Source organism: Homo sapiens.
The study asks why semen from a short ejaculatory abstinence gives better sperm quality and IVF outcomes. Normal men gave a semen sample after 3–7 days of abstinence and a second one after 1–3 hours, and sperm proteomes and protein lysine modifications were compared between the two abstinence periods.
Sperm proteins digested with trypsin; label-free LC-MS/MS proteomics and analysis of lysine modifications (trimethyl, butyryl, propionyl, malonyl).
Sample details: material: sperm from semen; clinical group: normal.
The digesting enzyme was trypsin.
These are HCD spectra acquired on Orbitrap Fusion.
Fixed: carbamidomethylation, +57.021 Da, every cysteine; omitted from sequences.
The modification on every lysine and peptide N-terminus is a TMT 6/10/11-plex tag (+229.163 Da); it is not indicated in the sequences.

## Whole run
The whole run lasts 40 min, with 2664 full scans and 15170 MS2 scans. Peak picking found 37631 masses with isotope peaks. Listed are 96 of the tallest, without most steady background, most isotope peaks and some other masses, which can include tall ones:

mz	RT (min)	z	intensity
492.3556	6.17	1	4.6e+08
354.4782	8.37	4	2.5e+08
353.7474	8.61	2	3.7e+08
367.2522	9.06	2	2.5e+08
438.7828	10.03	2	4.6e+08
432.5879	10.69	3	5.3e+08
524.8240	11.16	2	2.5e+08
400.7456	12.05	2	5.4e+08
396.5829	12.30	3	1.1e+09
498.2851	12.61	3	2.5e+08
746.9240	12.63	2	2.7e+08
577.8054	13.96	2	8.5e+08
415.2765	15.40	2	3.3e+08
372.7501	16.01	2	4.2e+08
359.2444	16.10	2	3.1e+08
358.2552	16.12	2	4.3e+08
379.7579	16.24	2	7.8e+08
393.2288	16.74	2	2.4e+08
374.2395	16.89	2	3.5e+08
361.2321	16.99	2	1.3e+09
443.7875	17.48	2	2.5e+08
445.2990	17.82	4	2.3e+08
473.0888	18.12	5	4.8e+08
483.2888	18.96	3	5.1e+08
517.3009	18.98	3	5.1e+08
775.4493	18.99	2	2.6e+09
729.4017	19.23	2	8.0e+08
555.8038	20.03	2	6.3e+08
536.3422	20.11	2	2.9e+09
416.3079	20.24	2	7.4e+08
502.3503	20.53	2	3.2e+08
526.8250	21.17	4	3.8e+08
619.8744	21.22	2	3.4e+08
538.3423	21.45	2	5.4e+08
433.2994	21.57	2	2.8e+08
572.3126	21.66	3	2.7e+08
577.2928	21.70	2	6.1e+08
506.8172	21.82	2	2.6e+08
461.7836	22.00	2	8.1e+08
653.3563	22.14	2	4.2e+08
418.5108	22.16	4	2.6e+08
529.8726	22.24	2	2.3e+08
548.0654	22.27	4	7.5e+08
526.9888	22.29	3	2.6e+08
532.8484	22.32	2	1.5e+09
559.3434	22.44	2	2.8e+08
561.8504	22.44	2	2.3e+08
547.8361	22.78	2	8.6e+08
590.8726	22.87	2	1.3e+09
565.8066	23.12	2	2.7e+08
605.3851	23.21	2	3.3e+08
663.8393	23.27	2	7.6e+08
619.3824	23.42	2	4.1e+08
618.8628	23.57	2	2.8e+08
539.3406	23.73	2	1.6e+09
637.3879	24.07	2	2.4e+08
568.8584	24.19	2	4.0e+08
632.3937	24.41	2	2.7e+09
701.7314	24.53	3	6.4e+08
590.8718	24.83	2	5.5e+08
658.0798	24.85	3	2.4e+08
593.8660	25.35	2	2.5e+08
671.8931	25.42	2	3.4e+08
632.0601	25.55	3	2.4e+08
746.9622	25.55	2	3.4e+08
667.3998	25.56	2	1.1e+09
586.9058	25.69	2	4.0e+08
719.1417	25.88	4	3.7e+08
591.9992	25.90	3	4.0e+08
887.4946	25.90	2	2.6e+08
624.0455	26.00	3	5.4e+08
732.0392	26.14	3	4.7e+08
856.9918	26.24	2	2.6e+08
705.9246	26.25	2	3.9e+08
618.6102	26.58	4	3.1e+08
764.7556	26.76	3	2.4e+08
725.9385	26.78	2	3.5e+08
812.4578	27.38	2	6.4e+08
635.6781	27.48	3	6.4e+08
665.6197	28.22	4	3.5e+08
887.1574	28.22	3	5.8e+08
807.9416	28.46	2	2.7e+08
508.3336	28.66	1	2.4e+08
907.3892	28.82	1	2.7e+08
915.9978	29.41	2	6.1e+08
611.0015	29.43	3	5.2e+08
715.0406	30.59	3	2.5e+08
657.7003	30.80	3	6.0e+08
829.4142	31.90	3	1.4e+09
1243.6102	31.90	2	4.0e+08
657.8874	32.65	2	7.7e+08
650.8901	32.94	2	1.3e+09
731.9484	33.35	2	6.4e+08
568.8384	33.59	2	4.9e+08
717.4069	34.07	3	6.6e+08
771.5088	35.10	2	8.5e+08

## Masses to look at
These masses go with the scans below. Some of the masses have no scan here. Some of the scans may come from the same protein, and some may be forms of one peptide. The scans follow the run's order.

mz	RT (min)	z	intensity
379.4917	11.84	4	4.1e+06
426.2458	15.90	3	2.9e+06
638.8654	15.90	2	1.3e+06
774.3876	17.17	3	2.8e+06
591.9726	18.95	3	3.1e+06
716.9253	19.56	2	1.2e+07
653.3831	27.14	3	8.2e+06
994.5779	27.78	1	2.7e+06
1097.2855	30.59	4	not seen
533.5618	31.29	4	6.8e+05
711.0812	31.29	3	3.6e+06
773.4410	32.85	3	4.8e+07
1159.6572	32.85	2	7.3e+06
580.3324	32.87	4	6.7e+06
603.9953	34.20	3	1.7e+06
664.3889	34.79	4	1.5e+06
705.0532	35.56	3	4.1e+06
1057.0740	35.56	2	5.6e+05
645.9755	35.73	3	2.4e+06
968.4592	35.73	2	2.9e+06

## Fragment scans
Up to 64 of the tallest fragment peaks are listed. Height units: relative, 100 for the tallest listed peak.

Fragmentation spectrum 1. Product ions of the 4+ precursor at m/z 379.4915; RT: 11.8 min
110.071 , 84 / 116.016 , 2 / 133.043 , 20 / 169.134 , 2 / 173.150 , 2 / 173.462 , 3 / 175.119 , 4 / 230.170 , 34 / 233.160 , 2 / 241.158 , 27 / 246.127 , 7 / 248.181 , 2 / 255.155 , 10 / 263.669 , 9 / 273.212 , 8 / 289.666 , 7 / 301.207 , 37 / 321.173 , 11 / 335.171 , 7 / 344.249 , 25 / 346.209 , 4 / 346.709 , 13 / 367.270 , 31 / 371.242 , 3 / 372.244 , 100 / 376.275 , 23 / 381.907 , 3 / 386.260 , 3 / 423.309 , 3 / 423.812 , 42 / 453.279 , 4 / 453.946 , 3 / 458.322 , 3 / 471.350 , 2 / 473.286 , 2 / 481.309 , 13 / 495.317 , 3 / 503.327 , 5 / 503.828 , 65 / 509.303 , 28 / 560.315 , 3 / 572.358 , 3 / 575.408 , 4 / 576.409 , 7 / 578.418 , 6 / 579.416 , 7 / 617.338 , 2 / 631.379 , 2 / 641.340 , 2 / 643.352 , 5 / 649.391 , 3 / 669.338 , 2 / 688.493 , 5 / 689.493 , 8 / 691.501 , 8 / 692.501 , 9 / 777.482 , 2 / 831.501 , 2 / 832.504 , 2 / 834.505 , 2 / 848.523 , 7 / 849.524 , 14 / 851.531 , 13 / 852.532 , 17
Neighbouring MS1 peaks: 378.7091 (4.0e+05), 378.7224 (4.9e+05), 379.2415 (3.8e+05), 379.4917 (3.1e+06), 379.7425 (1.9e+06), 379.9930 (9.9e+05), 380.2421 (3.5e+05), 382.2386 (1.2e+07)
Best match: AAHSWKK, probability 98%
Protein: Dynein light chain Tctex-type 5 (DYNLT5, Q8N7M0)
Identified fragments: immonium H 110.071 | intact tag 230.170 | b3(2+) 255.155 | a1 273.212 | b4-H2O(2+) 289.666 | b1 301.207 | a2 344.249 | y2(2+) 367.270 | b2 372.244 | y1 376.275 | y5(3+) 381.907 | a3 481.309 | y4-NH3(2+) 495.317 | y4(2+) 503.828 | b3 509.303 | y5(2+) 572.358 | internal-SWK 631.379

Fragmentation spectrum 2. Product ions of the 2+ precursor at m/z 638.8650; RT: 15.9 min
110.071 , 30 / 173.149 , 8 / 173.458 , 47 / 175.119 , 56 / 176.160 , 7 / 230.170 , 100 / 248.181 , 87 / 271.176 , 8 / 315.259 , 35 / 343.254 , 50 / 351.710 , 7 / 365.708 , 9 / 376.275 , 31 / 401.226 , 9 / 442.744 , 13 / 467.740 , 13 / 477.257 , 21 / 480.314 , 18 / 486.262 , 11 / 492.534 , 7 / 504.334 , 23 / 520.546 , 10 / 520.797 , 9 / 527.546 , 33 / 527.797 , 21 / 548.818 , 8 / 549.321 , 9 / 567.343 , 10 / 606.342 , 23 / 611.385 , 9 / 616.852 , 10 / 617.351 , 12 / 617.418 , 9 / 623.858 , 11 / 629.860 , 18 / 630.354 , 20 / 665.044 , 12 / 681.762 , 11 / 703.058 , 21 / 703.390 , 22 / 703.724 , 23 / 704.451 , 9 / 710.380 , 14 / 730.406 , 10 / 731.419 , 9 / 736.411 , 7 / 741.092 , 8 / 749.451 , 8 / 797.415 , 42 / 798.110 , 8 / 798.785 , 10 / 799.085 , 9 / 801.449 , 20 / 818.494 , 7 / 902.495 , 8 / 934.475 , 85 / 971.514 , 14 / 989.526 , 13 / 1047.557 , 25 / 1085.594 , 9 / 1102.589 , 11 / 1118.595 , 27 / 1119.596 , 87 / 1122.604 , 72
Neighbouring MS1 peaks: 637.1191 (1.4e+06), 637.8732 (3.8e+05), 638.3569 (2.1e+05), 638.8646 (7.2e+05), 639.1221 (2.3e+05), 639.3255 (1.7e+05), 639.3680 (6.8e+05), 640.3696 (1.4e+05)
Best match: LHSYATSIR, probability 99%
Protein: Isocitrate dehydrogenase [NAD] subunit gamma, mitochondrial (IDH3G, P51553)
Identified fragments: immonium H 110.071 | y1 175.119 | intact tag 230.170 | y2-NH3 271.176 | a1 315.259 | b1 343.254 | b4(2+) 365.708 | b5(2+) 401.226 | b6-H2O(2+) 442.744 | y8(2+) 467.740 | b2 480.314 | b7-H2O(2+) 486.262 | b3 567.343 | p-H2O(2+) 629.860 | p-NH3(2+) 630.354 | y6 710.380 | b4 730.406 | y7 797.415 | b5 801.449 | b6 902.495 | y8 934.475 | b7-H2O 971.514 | b7 989.526

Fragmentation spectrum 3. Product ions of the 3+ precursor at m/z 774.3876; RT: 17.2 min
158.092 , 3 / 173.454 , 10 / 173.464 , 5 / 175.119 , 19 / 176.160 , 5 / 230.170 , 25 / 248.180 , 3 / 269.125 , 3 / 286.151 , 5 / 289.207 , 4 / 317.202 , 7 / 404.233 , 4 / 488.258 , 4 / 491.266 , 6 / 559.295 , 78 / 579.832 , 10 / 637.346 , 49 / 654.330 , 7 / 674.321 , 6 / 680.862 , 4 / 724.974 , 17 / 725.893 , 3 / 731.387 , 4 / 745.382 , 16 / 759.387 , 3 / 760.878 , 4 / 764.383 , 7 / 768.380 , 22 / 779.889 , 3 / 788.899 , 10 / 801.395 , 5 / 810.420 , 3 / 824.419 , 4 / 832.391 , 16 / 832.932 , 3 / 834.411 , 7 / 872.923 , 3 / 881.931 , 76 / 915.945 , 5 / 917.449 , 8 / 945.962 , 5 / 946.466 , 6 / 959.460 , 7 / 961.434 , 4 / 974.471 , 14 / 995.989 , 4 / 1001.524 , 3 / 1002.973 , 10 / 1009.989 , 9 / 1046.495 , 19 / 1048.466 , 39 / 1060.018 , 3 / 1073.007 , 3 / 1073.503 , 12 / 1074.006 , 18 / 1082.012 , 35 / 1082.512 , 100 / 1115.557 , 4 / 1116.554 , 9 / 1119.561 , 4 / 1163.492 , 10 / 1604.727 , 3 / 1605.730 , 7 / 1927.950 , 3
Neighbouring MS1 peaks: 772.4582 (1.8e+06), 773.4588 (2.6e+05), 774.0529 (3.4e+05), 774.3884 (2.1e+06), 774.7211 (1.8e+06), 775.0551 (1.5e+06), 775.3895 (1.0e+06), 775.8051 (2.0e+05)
Best match: SSSYFKDSESADAGGAQR, probability 99%
Protein: Sorting nexin-9 (SNX9, Q9Y5X1)
Identified fragments: y1-NH3 158.092 | y1 175.119 | intact tag 230.170 | y2-NH3 286.151 | a1 289.207 | b1 317.202 | b2 404.233 | y5 488.258 | b3 491.266 | y6 559.295 | b6(2+) 579.832 | b7(2+) 637.346 | b4 654.330 | y7 674.321 | b8(2+) 680.862 | b9(2+) 745.382 | y13(2+) 760.878 | p-H2O(3+) 768.380 | b10-H2O(2+) 779.889 | b10(2+) 788.899 | b5 801.395 | b11(2+) 824.419 | y9 832.391 | y14(2+) 834.411 | b12-H2O(2+) 872.923 | b12(2+) 881.931 | y15(2+) 915.945 | b13(2+) 917.449 | b14(2+) 945.962 | b14(2+) iso1 946.466 | y16(2+) 959.460 | y10 961.434 | b15(2+) 974.471 | y17(2+) 1002.973 | b16(2+) 1009.989 | y11 1048.466 | y12 1163.492

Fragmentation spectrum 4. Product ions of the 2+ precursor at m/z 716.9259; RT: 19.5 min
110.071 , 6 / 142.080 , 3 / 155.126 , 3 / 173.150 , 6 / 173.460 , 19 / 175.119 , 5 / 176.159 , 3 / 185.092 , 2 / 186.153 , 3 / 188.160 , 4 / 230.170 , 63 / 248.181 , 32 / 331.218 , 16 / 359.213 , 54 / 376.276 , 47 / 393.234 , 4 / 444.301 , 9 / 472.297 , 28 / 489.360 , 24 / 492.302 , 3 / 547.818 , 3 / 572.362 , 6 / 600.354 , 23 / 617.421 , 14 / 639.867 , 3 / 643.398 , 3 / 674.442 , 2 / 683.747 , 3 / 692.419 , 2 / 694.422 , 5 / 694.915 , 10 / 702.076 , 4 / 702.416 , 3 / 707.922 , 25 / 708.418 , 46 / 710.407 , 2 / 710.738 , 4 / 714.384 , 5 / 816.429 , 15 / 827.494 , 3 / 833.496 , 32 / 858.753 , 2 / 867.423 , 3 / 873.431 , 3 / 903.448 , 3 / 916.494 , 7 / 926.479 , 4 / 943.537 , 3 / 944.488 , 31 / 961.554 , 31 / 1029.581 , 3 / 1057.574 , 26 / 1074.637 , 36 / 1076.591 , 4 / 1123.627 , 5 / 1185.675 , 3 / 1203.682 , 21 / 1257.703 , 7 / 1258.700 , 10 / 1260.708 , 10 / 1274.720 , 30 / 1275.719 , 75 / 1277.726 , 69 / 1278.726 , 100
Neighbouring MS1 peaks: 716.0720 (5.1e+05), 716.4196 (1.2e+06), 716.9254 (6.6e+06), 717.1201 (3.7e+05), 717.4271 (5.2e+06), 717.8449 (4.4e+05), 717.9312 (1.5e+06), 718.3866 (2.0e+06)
Best match: ELQDTQLK, probability 99%
Protein: Huntingtin-interacting protein 1 (HIP1, O00291)
Identified fragments: intact tag 230.170 | a1 331.218 | b1 359.213 | y1 376.276 | a2 444.301 | b2 472.297 | y2 489.360 | a3 572.362 | b3 600.354 | y3 617.421 | p-H2O(2+) 707.922 | p-NH3(2+) 708.418 | b5 816.429 | y5 833.496 | a6 916.494 | b6-H2O 926.479 | y6-H2O 943.537 | b6 944.488 | y6 961.554 | a7 1029.581 | b7 1057.574 | y7 1074.637

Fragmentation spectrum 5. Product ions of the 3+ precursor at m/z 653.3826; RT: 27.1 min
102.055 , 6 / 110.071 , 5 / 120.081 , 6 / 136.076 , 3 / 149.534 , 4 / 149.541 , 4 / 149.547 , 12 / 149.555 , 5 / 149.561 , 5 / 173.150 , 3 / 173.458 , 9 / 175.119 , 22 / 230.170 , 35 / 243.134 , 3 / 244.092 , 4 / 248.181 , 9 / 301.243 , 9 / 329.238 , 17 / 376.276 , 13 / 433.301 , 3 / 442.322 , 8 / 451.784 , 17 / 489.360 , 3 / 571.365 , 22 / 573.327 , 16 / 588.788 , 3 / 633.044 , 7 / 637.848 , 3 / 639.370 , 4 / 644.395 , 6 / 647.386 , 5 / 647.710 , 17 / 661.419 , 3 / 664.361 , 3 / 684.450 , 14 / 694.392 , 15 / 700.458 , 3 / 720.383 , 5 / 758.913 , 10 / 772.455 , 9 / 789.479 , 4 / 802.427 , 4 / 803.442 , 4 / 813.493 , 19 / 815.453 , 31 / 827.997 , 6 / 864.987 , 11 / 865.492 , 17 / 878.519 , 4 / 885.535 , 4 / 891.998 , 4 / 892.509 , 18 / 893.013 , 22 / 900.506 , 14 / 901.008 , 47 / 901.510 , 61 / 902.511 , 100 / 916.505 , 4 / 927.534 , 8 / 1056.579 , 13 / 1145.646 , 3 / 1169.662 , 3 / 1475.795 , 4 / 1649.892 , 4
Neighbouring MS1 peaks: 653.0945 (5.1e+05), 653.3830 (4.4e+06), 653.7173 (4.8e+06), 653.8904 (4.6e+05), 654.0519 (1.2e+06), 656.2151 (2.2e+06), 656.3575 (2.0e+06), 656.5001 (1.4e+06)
Best match: VLELENELQKER, probability 99%
Protein: Huntingtin-interacting protein 1 (HIP1, O00291)
Identified fragments: immonium E 102.055 | y1 175.119 | intact tag 230.170 | internal-LE 243.134 | internal-EN 244.092 | a1 301.243 | b1 329.238 | b2 442.322 | y5(2+) 451.784 | b3 571.365 | y7(2+) 573.327 | y8(2+) 637.848 | y3-NH3 644.395 | p-NH3(3+) 647.710 | y3 661.419 | b4 684.450 | y9(2+) 694.392 | y10(2+) 758.913 | y4-NH3 772.455 | y4 789.479 | b5 813.493 | y11(2+) 815.453 | b10(2+) 827.997 | y5-NH3 885.535 | b11(2+) 892.509 | b11(2+) iso1 893.013 | b6 927.534 | b7 1056.579 | y7 1145.646 | b8 1169.662

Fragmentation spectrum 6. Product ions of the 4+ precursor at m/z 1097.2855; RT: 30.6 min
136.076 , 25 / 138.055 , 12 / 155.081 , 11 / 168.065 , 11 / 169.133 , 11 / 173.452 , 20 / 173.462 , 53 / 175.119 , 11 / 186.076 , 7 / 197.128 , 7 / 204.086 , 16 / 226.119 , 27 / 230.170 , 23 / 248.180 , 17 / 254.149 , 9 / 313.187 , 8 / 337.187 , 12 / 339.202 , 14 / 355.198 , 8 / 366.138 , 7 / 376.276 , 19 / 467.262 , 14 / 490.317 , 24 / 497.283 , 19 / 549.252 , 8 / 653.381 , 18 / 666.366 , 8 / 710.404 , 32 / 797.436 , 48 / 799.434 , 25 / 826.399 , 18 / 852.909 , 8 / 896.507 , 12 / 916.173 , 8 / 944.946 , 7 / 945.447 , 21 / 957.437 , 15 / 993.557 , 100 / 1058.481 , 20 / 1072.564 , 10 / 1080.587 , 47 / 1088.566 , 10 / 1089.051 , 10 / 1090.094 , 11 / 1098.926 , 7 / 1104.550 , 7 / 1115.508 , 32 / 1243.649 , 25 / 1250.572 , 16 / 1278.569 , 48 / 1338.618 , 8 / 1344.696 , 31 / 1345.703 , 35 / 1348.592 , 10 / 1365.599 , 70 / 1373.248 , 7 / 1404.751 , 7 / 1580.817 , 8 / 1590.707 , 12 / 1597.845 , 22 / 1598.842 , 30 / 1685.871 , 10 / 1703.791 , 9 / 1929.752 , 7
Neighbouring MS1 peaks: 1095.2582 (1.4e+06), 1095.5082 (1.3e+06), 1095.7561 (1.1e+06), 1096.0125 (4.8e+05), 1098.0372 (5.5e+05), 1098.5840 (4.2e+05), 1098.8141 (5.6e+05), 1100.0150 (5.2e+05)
Best match: FTTSCMTGYSPQLQGLSSGGSGSYSP(ox)GVTYSPVSGYNK isolated at M+2, probability 85%
Protein: Transmembrane protein 209 (TMEM209, Q96SK2)
Identified fragments: immonium Y 136.076 | internal-PV-CO 169.133 | internal-PV 197.128 | internal-PQ 226.119 | intact tag 230.170 | internal-PQL 339.202 | y1 376.276 | internal-PQLQ 467.262 | y2 490.317 | y7(2+) 497.283 | y3 653.381 | b4 666.366 | y4 710.404 | y5 797.436 | b5 826.399 | y6 896.507 | b6 957.437 | y7 993.557 | b7 1058.481 | y8 1080.587 | b8 1115.508 | y9 1243.649 | a9 1250.572 | b9 1278.569 | y10 1344.696 | y10 iso1 1345.703 | b10 1365.599 | b12 1590.707 | b13 1703.791

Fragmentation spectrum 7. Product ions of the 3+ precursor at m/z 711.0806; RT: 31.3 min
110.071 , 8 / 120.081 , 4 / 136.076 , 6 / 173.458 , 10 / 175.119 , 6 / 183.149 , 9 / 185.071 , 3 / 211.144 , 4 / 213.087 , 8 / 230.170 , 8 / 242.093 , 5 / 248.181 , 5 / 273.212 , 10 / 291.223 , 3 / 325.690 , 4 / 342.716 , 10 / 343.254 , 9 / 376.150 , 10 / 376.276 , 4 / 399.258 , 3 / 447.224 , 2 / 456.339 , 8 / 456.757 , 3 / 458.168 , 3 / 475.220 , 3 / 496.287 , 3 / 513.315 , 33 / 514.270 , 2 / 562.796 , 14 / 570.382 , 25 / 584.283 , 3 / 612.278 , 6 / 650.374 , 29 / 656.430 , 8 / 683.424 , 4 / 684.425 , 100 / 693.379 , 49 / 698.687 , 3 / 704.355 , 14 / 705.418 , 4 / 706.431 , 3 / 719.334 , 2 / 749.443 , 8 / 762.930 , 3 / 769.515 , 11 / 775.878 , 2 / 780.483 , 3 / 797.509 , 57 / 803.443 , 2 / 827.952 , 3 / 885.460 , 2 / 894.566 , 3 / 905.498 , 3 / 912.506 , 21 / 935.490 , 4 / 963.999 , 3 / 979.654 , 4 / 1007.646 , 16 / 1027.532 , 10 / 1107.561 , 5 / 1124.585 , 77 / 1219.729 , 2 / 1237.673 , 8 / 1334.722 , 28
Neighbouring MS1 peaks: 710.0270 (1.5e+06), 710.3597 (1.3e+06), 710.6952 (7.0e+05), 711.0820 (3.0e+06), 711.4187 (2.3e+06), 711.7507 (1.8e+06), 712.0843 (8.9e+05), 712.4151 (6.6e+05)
Best match: LLNNLPLPDYVHPQLR, probability 99%
Protein: Armadillo repeat-containing protein 12 (ARMC12, Q5T9G4)
Identified fragments: immonium H 110.071 | immonium Y 136.076 | y1 175.119 | internal-LP-CO 183.149 | internal-LP 211.144 | internal-PD 213.087 | intact tag 230.170 | y5(2+) 325.690 | b1 343.254 | internal-PDY 376.150 | b2 456.339 | y7(2+) 456.757 | internal-PDYV 475.220 | y4-NH3 496.287 | y4 513.315 | y8(2+) 514.270 | y9(2+) 562.796 | b3 570.382 | internal-PDYVH 612.278 | y5 650.374 | a4 656.430 | b4 684.425 | y6 749.443 | a5 769.515 | b5-NH3 780.483 | b5 797.509 | b6 894.566 | y7 912.506 | a7 979.654 | b7 1007.646 | y8 1027.532 | y9-NH3 1107.561 | y9 1124.585 | b9 1219.729 | y10 1237.673 | y11 1334.722

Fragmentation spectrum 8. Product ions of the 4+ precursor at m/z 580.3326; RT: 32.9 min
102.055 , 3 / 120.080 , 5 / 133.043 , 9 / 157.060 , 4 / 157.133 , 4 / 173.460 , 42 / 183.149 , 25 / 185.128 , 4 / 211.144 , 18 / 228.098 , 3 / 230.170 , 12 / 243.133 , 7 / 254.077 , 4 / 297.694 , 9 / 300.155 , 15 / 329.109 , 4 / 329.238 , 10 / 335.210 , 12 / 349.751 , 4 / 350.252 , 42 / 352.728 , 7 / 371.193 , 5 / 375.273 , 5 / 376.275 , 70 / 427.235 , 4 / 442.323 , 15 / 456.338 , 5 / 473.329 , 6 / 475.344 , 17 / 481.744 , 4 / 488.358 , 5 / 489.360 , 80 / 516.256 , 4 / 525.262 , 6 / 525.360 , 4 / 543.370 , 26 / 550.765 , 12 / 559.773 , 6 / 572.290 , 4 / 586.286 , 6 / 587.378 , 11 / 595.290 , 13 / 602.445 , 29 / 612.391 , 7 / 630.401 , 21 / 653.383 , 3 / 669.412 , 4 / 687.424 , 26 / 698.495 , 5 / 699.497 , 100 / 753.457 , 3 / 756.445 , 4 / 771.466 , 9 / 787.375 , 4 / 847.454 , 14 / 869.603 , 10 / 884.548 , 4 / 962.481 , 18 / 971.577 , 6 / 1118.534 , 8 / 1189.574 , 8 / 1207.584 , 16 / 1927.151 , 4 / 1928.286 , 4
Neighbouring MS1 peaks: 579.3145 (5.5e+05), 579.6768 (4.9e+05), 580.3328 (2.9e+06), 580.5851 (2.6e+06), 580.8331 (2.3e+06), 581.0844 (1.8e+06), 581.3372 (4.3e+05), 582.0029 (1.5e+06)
Best match: VLTSGCDSSALEGLPLIK, probability 99%
Protein: Copper homeostasis protein cutC homolog (CUTC, Q9NTM9)
Identified fragments: immonium E 102.055 | immonium C(cam) 133.043 | internal-AL-CO 157.133 | internal-LP-CO 183.149 | internal-AL 185.128 | internal-LP 211.144 | intact tag 230.170 | internal-LE 243.133 | internal-LEG 300.155 | b1 329.238 | y4(2+) 350.252 | internal-ALEG 371.193 | y1 376.275 | b2 442.323 | y2 489.360 | b3-H2O 525.360 | b3 543.370 | y3 602.445 | b4-H2O 612.391 | b4 630.401 | b5-H2O 669.412 | b5 687.424 | y4 699.497 | b6 847.454 | y6 869.603 | b7 962.481 | b9-H2O 1118.534 | b10-H2O 1189.574 | b10 1207.584

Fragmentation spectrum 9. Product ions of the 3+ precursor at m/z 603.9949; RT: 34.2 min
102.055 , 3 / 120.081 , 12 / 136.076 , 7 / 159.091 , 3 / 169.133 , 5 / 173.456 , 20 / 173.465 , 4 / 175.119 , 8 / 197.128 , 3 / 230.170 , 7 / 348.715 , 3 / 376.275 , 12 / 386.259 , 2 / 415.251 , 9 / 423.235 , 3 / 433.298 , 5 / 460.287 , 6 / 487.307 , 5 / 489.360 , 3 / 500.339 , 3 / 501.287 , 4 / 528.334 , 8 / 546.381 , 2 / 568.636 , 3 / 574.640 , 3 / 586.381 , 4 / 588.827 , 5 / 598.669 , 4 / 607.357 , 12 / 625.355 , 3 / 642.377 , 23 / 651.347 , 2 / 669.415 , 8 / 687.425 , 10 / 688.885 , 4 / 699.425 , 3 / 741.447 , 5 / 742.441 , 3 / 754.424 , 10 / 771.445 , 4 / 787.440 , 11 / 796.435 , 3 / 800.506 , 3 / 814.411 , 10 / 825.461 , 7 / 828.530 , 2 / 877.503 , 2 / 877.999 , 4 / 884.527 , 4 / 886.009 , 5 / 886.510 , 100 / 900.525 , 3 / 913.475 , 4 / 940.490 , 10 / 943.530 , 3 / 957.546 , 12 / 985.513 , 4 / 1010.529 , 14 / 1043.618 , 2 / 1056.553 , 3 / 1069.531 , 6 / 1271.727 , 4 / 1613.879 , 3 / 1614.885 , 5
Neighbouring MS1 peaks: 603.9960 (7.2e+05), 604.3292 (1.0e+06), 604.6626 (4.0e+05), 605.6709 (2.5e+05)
Best match: ANINVEN(deam)AFFTLAR, probability 99%
Protein: Ras-related protein Rab-8A (RAB8A, P61006)
Identified fragments: immonium E 102.055 | immonium F 120.081 | y1 175.119 | intact tag 230.170 | b2 415.251 | y4 460.287 | a3 500.339 | b3 528.334 | y5 607.357 | b4-NH3 625.355 | b4 642.377 | b5 741.447 | y6 754.424 | y7 825.461 | y8 940.490 | b7 985.513 | b8 1056.553 | y9 1069.531

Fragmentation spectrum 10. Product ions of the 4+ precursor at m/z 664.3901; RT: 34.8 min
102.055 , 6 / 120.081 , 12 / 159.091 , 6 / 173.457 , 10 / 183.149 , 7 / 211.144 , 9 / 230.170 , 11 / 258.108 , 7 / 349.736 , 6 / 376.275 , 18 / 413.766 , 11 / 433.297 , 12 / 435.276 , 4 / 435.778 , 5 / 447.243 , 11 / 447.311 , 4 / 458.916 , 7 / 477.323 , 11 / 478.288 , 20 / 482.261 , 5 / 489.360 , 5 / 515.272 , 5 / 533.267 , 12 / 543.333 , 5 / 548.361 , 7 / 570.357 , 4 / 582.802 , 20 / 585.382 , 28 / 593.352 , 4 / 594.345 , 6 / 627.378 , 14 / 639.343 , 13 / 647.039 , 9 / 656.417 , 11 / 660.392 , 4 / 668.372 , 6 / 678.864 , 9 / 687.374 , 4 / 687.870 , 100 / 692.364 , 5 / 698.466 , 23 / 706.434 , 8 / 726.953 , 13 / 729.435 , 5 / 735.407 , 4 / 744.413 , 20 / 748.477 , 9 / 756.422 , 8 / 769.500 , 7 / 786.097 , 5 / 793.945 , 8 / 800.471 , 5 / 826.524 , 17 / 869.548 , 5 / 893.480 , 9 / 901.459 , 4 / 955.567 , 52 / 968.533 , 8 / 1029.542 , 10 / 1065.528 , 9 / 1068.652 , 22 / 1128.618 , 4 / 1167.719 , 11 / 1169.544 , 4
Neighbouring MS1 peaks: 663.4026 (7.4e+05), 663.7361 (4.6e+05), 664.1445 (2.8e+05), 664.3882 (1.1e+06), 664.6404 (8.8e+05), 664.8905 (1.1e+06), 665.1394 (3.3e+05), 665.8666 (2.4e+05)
Best match: LLELQELVLPLVGN(deam)HEGHGK, probability 98%
Protein: Golgin subfamily A member 6A (GOLGA6A, Q9NYA3) (or a close relative)
Identified fragments: immonium E 102.055 | internal-LP-CO 183.149 | internal-LP 211.144 | intact tag 230.170 | internal-QE 258.108 | y1 376.275 | y2 433.297 | y6(2+) 447.243 | y11(3+) 458.916 | internal-PLVGN(deam) 482.261 | y8(2+) 533.267 | y3 570.357 | y9(2+) 582.802 | b3 585.382 | y4 627.378 | y10(2+) 639.343 | y11-H2O(2+) 678.864 | y11(2+) 687.870 | b4 698.466 | y12-H2O(2+) 735.407 | y12(2+) 744.413 | y5 756.422 | y13(2+) 793.945 | b5 826.524 | y6 893.480 | b6 955.567 | y8 1065.528 | b7 1068.652 | b8 1167.719

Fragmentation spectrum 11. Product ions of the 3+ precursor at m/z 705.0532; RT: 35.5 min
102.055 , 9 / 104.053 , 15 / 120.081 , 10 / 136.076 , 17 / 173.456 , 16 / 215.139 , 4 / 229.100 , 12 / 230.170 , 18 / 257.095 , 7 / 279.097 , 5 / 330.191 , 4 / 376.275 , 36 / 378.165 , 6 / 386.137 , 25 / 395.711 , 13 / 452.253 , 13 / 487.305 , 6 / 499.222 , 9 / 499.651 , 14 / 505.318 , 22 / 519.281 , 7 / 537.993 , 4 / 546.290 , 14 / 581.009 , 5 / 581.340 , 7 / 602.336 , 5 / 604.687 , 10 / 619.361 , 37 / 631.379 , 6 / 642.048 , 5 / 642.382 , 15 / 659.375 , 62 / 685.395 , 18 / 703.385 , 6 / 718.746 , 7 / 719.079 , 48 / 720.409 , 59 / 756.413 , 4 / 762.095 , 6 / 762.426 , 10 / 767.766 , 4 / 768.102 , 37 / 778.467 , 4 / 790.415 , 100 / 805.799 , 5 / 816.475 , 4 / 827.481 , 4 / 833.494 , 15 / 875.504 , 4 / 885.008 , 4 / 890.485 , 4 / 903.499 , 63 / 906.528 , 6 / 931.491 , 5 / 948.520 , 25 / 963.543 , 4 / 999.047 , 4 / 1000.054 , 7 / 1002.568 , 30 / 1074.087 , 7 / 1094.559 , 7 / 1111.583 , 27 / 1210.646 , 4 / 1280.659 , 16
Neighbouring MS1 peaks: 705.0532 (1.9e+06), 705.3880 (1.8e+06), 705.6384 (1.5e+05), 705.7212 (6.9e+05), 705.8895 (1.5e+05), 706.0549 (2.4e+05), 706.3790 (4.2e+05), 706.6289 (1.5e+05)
Best match: GAMGIMLVYDITNEK, probability 99%
Protein: Ras-related protein Rab-8A (RAB8A, P61006) (or a close relative)
Identified fragments: immonium E 102.055 | immonium M 104.053 | immonium Y 136.076 | internal-IT 215.139 | intact tag 230.170 | internal-YD 279.097 | y1 376.275 | internal-VYD 378.165 | y2-H2O 487.305 | y2 505.318 | b4 546.290 | y3-NH3 602.336 | y3 619.361 | a5 631.379 | b5 659.375 | y4-NH3 703.385 | y4 720.409 | a6 762.426 | b6 790.415 | y5 833.494 | a7 875.504 | b7 903.499 | y6-NH3 931.491 | y6 948.520 | b8 1002.568 | y7-NH3 1094.559 | y7 1111.583 | y8 1210.646 | b10 1280.659

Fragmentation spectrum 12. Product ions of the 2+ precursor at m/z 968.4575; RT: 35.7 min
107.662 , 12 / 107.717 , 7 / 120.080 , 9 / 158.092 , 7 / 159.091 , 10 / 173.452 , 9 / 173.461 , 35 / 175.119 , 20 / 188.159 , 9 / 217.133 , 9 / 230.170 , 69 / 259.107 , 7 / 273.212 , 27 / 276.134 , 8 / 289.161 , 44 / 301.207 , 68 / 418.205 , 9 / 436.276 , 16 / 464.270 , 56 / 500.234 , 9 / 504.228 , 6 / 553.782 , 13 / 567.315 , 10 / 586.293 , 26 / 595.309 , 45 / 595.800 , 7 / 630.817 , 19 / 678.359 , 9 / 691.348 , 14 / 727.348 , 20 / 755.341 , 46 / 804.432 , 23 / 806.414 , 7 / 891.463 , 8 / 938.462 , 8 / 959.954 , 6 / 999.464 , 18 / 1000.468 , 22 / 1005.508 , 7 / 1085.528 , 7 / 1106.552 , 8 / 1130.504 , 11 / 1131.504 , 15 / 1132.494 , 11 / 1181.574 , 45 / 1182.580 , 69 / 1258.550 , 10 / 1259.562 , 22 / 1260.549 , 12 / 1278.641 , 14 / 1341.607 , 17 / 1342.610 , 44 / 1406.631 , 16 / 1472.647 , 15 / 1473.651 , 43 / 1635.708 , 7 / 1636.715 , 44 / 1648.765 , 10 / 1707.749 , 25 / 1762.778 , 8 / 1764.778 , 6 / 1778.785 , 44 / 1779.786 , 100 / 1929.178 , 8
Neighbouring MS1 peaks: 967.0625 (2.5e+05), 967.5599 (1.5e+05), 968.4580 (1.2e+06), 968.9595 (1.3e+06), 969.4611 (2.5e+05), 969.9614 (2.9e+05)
Best match: AYMCPFMQFIEGGR, probability 99%
Protein: Protein transport protein Sec24C (SEC24C, P53992) (or a close relative)
Identified fragments: immonium F 120.080 | y1-NH3 158.092 | y1 175.119 | intact tag 230.170 | a1 273.212 | y3 289.161 | b1 301.207 | y4 418.205 | a2 436.276 | b2 464.270 | internal-PFMQ 504.228 | a3 567.315 | b3 595.309 | y6 678.359 | a4 727.348 | b4 755.341 | y7 806.414 | p-NH3(2+) 959.954 | b6 999.464 | b6 iso1 1000.468 | b7 1130.504 | y10 1181.574 | b8 1258.550 | y11 1341.607 | y12 1472.647 | y13 1635.708

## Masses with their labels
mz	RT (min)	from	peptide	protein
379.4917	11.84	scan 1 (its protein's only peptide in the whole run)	AAHSWKK	DYNLT5 (rests on one peptide)
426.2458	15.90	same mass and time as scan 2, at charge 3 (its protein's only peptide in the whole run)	LHSYATSIR	IDH3G (rests on one peptide)
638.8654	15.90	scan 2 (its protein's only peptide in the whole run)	LHSYATSIR	IDH3G (rests on one peptide)
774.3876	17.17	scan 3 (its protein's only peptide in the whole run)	SSSYFKDSESADAGGAQR	SNX9 (rests on one peptide)
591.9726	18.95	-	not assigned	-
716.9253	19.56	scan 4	ELQDTQLK	HIP1
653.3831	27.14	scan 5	VLELENELQKER	HIP1
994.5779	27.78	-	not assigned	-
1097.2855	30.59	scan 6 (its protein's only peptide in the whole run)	FTTSCMTGYSPQLQGLSSGGSGSYSP(ox)GVTYSPVSGYNK isolated at M+2	TMEM209 (rests on one peptide)
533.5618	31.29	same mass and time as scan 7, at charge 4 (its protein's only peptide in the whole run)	LLNNLPLPDYVHPQLR	ARMC12 (rests on one peptide)
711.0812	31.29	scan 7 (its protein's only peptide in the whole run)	LLNNLPLPDYVHPQLR	ARMC12 (rests on one peptide)
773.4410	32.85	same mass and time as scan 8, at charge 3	VLTSGCDSSALEGLPLIK	CUTC
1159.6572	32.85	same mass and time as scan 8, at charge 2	VLTSGCDSSALEGLPLIK	CUTC
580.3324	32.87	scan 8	VLTSGCDSSALEGLPLIK	CUTC
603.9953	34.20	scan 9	ANINVEN(deam)AFFTLAR	RAB8A
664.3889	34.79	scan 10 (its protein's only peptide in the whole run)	LLELQELVLPLVGN(deam)HEGHGK	GOLGA6A (or a close relative) (rests on one peptide)
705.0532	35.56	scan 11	GAMGIMLVYDITNEK	RAB8A (or a close relative)
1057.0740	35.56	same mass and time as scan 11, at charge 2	GAMGIMLVYDITNEK	RAB8A (or a close relative)
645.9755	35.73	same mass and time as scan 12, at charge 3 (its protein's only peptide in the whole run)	AYMCPFMQFIEGGR	SEC24C (or a close relative) (rests on one peptide)
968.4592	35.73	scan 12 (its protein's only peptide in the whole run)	AYMCPFMQFIEGGR	SEC24C (or a close relative) (rests on one peptide)

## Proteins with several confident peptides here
- Scans 4 and 5: 2 peptides of Huntingtin-interacting protein 1 (HIP1, O00291). These scans cover residues 597-604 and 987-998 of its 1037 residues.
- Scans 9 and 11: 2 peptides of Ras-related protein Rab-8A (RAB8A, P61006). These scans cover residues 80-94 and 154-167 of its 207 residues. 1 of the peptides could also come from a close relative.